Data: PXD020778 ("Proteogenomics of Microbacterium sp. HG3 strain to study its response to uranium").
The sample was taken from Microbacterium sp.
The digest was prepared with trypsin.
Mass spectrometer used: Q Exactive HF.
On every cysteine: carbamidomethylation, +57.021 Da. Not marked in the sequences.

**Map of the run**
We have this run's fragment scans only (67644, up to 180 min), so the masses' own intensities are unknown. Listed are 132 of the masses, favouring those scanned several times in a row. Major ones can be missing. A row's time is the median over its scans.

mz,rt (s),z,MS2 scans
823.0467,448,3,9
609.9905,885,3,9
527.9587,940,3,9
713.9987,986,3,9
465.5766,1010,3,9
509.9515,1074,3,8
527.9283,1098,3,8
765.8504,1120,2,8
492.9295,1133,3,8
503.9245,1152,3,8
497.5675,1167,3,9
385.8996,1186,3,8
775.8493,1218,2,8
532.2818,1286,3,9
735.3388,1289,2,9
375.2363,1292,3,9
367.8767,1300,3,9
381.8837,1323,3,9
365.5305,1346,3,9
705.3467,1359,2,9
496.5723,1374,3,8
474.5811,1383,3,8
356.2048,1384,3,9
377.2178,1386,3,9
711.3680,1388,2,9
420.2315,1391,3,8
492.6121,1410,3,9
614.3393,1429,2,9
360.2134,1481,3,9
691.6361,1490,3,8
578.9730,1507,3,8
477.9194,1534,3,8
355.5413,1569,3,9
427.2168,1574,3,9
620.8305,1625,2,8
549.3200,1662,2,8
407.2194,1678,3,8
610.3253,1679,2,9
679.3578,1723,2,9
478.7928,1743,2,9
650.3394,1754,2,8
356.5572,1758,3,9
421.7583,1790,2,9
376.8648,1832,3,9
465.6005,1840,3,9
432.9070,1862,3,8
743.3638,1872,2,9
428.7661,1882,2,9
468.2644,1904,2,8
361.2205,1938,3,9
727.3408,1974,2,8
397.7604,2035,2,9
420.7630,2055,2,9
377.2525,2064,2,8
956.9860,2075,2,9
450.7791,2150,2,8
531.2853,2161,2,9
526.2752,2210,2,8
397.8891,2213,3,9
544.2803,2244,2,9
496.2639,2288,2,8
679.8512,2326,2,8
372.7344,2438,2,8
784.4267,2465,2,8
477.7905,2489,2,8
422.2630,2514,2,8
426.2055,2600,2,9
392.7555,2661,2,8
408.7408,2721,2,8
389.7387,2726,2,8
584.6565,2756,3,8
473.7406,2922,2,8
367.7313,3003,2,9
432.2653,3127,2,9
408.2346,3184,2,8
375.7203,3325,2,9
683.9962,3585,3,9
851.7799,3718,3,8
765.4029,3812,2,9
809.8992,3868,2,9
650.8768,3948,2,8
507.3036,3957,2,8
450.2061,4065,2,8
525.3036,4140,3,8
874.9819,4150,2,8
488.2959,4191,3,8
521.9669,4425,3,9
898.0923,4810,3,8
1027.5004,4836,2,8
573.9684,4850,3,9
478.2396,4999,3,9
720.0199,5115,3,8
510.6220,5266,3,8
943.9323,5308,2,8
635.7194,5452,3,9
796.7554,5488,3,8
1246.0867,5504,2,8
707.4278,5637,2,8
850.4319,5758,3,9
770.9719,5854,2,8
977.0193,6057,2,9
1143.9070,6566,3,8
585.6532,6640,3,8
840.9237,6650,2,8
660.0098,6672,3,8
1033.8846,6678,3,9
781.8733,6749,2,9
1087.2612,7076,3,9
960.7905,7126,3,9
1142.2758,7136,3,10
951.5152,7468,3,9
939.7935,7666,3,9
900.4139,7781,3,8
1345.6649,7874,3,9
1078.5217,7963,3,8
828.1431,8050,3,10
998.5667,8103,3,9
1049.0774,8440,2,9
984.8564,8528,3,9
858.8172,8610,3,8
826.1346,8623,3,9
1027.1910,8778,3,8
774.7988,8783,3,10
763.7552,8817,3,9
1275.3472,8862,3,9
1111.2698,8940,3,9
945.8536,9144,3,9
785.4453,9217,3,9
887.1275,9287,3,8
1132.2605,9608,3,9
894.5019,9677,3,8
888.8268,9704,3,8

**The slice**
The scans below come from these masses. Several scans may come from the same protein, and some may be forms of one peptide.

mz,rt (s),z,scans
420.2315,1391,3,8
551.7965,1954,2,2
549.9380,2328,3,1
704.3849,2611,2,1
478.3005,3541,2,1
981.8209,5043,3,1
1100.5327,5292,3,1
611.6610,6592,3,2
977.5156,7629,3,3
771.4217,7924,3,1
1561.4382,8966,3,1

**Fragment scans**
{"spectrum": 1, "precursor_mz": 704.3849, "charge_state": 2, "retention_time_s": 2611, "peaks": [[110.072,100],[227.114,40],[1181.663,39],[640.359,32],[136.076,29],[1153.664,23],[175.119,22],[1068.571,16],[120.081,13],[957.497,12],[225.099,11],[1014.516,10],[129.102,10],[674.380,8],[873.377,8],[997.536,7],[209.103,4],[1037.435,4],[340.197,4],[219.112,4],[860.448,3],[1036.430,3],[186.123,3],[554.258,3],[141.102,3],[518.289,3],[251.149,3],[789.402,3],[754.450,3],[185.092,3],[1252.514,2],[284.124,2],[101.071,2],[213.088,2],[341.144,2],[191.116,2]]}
Interpretation: RAGVGVTLNEALHA - probable
Labelled peaks:
110.072,imm H
227.114,y(2)
1181.663,b(12)
1153.664,a(12)
1068.571,b(11)
997.536,b(10)
209.103,y(2)-H2O
340.197,y(3)
251.149,internal LH
754.450,b(8)

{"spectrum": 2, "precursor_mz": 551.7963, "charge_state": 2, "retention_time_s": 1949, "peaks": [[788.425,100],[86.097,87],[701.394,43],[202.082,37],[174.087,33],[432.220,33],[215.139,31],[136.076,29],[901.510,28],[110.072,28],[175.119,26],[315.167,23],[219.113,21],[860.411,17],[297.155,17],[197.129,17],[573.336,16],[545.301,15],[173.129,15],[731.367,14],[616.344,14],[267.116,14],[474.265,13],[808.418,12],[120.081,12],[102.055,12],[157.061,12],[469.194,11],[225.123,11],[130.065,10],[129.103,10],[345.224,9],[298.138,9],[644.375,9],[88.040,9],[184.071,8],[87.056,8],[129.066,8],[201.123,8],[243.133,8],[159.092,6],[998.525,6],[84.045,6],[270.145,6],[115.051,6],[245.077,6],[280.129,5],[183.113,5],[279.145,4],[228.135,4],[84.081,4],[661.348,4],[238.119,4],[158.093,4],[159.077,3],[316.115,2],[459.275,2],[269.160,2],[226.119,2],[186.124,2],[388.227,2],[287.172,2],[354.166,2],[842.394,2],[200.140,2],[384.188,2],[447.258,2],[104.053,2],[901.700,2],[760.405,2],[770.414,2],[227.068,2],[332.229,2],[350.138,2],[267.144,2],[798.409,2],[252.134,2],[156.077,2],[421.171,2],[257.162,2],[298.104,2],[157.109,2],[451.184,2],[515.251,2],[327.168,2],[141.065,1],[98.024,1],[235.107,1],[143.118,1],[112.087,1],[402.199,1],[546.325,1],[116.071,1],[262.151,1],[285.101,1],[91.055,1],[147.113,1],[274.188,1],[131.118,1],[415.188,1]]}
Interpretation: NSLSGAVEAVR - secure
Labelled peaks:
788.425,y(8)
86.097,imm L/I
701.394,y(7)
202.082,b(2)
174.087,a(2)
901.510,y(9)
175.119,y(1)
315.167,b(3)
297.155,b(3)-H2O
573.336,y(5)
173.129,internal SL-CO
474.265,y(4)
102.055,imm E
345.224,y(3)
298.138,b(3)-NH3
644.375,y(6)
184.071,b(2)-H2O
87.056,a(1)
129.066,internal GA
201.123,internal SL
84.045,imm E-H2O
183.113,internal SL-H2O
228.135,internal GAV
158.093,y(1)-NH3
287.172,y(5)^2
384.188,b(4)-H2O
770.414,y(8)-H2O
257.162,y(2)-NH3
157.109,y(1)-H2O
112.087,imm R-NH3
402.199,b(4)
274.188,y(2)

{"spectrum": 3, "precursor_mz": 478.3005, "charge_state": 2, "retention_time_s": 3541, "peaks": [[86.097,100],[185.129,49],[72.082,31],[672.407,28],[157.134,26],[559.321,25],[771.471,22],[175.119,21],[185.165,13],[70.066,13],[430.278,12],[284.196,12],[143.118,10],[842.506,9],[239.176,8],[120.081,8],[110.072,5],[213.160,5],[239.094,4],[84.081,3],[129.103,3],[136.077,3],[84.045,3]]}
Interpretation: IAVLEAALR - secure
Labelled peaks:
86.097,imm L/I
185.129,b(2)
72.082,imm V
672.407,y(6)
157.134,a(2)
559.321,y(5)
771.471,y(7)
175.119,y(1)
185.165,internal VL-CO
430.278,y(4)
284.196,b(3)
842.506,y(8)
213.160,internal VL
84.045,imm E-H2O

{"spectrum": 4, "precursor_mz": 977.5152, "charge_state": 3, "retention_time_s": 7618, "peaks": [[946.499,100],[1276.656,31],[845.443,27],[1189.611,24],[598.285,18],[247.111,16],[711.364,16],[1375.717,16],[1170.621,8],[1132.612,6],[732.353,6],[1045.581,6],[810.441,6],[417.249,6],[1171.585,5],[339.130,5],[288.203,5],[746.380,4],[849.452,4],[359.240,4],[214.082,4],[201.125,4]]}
Interpretation: VM[Oxidation]VESGLLPDGSLQLVSGSVPGLFDELR - probable
Labelled peaks:
946.499,y(8)
1276.656,y(12)
845.443,b(8)
1189.611,y(11)
598.285,internal PDGSLQ
247.111,b(2)
1375.717,y(13)
1132.612,y(10)
732.353,b(7)
1045.581,y(9)
417.249,y(3)
288.203,y(2)
849.452,y(7)
201.125,internal SL

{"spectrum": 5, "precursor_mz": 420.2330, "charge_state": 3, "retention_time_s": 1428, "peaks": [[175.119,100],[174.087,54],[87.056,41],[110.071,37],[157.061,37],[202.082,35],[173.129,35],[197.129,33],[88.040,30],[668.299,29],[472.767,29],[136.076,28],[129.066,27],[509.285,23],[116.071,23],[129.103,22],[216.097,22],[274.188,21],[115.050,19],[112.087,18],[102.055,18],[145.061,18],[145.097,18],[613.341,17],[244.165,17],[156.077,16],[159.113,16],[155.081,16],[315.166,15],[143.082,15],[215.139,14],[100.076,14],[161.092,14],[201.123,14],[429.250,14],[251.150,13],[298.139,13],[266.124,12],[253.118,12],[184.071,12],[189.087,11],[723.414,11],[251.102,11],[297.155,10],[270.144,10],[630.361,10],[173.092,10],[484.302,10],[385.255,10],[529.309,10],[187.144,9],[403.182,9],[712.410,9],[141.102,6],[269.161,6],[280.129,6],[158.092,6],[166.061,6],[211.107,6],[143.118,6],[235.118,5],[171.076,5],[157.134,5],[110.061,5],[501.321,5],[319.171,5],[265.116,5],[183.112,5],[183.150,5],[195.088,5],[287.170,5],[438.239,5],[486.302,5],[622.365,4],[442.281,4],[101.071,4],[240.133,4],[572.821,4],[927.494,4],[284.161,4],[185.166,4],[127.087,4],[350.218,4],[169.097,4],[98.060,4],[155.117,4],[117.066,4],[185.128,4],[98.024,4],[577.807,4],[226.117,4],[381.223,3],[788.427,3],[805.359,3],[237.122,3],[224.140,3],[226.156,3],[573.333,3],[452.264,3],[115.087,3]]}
Relative to scan 2, this peptide measures about 156.10 Da heavier. Shared peaks include that scan's b(2), b(3) and y(1). Moved by the same mass: that scan's y(3) to 501.321 (y(4) here), y(4) to 630.361 (y(5) here).
Interpretation: NSLSGAVEAVRR - secure
Labelled peaks:
175.119,y(1)
174.087,a(2)
87.056,a(1)
202.082,b(2)
472.767,y(9)^2
216.097,internal SGA
112.087,imm R-NH3
102.055,imm E
613.341,y(5)-NH3
315.166,b(3)
429.250,y(8)^2
298.139,b(3)-NH3
184.071,b(2)-H2O
297.155,b(3)-H2O
630.361,y(5)
484.302,y(4)-NH3
529.309,y(10)^2
712.410,y(6)-NH3
158.092,y(1)-NH3
501.321,y(4)
287.170,a(3)
572.821,y(11)^2
927.494,y(9)-NH3
Probably co-isolated: STLAYTIAGHPK, charge 3, m/z 420.23; its peaks: b(2) 189.087, y(2) 244.165, y(3) 381.223, y(5) 509.285, y(6) 622.365, y(7) 723.414

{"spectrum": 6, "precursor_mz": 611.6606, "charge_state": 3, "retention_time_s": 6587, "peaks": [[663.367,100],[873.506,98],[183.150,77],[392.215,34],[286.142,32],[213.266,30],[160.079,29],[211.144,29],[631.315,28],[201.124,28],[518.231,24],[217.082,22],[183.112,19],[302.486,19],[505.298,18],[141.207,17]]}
Interpretation: MTVADIISEPLSAIGTSK - probable
Labelled peaks:
663.367,y(7)
873.506,y(9)
183.150,internal PL-CO
392.215,y(4)
286.142,internal VAD
211.144,internal PL
631.315,b(6)
201.124,internal TV
518.231,b(5)
217.082,internal SE
183.112,internal TV-H2O
505.298,y(5)

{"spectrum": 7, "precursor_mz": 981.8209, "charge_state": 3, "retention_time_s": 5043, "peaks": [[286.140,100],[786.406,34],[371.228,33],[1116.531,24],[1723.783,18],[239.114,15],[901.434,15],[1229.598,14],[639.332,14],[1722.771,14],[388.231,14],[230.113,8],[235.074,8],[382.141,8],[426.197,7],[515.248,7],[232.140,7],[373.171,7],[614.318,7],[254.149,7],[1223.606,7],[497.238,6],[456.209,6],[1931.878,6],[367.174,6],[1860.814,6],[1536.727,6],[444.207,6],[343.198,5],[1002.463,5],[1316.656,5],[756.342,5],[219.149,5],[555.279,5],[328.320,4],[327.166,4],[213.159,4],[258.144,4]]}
Interpretation: not identified
Some peaks fit a peptide that may have been co-isolated: IGDISAAVATIAHGEGYSINTDFGGHGVGR, charge 3, m/z 981.49; its peaks: y(2) 232.140, b(3) 286.140, y(4) 388.231, y(7) 639.332, y(12) 1229.598, y(15) 1536.727

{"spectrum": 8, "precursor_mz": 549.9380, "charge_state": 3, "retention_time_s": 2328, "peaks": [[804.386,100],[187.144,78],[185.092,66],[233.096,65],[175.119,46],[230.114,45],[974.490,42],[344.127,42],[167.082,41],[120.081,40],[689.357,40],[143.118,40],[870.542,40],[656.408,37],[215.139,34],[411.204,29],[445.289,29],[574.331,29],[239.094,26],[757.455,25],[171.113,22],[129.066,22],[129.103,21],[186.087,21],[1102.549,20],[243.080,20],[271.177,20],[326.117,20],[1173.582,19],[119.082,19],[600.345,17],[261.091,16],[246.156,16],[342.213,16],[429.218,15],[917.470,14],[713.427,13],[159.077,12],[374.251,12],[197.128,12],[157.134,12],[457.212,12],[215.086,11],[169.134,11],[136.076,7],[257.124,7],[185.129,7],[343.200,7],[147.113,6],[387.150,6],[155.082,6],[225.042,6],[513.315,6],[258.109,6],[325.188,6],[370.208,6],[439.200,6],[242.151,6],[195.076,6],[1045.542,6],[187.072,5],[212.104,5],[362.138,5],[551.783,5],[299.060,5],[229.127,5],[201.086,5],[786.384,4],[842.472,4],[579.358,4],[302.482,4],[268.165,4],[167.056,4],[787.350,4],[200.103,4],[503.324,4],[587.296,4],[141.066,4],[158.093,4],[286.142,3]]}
Interpretation: EMTLAGAGLDDEAKAR - secure
Labelled peaks:
804.386,y(7)
233.096,a(2)
175.119,y(1)
974.490,y(9)
344.127,b(3)-H2O
689.357,y(6)
445.289,y(4)
574.331,y(5)
186.087,internal GAG
1102.549,y(11)
243.080,b(2)-H2O
271.177,internal AKA
1173.582,y(12)
261.091,b(2)
246.156,y(2)
917.470,y(8)
374.251,y(3)
457.212,b(4)-H2O
257.124,internal AGAG
343.200,internal TLAG
242.151,internal LAG
362.138,b(3)
551.783,y(11)^2
229.127,y(2)-NH3
200.103,internal AGA
587.296,y(12)^2
158.093,y(1)-NH3
286.142,internal GLD
Probably co-isolated: DAAELSGPALR, charge 2, m/z 550.29; its peaks: b(2) 187.072, b(3) 258.109, b(4) 387.150, y(5) 513.315, y(6) 600.345, y(7) 713.427, y(8) 842.472

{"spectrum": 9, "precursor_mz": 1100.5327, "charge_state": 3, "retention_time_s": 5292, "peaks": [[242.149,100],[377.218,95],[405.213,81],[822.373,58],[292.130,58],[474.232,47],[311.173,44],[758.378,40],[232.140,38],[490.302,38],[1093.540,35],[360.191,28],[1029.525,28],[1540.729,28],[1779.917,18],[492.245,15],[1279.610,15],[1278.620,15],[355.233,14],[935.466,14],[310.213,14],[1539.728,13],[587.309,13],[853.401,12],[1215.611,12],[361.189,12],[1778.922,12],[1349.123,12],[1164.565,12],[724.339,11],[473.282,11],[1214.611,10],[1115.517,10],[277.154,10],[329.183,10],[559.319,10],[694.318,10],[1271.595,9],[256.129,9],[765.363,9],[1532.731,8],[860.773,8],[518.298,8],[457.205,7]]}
Interpretation: LGAYLSPGTTVMHEGFVNFNAGTLGASM[Oxidation]VEGR - probable
Labelled peaks:
242.149,b(3)
377.218,a(4)
405.213,b(4)
822.373,y(8)
292.130,internal GAY
758.378,y(8)-CH4SO
232.140,y(2)
490.302,a(5)
1093.540,y(11)
1278.620,y(13)
935.466,y(9)
1539.728,y(15)
587.309,b(6)-H2O
1215.611,y(13)-CH4SO iso1
361.189,y(3)
1164.565,y(12)
1214.611,y(13)-CH4SO
329.183,internal GTLG
694.318,y(6)
256.129,internal PGT
765.363,y(7)
518.298,b(5)

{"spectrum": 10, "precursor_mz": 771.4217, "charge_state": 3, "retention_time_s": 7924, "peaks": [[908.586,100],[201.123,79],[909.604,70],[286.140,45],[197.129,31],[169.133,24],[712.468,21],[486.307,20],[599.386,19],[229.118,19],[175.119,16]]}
Interpretation: DLGFAADIAEATGTAPVLLPTLR - probable
Labelled peaks:
908.586,y(8)
201.123,a(2)
286.140,b(3)
197.129,internal PV
169.133,internal PV-CO
712.468,y(6)
486.307,y(4)
599.386,y(5)
229.118,b(2)
175.119,y(1)

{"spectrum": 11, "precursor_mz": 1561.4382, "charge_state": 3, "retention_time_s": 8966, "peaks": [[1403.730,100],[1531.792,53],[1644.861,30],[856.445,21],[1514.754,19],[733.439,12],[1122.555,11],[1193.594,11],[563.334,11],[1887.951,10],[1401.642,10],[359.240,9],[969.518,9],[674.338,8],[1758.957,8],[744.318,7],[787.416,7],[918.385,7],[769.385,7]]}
Interpretation: not identified

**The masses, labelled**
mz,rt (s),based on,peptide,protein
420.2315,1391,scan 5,NSLSGAVEAVRR,dapD
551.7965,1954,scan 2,NSLSGAVEAVR,dapD
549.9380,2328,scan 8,EMTLAGAGLDDEAKAR,-
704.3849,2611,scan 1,RAGVGVTLNEALHA,dapD
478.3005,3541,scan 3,IAVLEAALR,-
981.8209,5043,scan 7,unknown,-
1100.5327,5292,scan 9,LGAYLSPGTTVMHEGFVNFNAGTLGASM[Oxidation]VEGR,dapD
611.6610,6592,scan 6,MTVADIISEPLSAIGTSK,-
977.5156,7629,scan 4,VM[Oxidation]VESGLLPDGSLQLVSGSVPGLFDELR,-
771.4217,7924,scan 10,DLGFAADIAEATGTAPVLLPTLR,-
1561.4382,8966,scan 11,unknown,-

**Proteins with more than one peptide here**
- Scans 1, 2, 5 and 9: 4 peptides of 2,3,4,5-tetrahydropyridine-2,6-dicarboxylate N-succinyltransferase (dapD, A0AAD3ZZT7, Microbacterium maritypicum). These scans cover residues 163-194 and 293-317 of its 317 residues.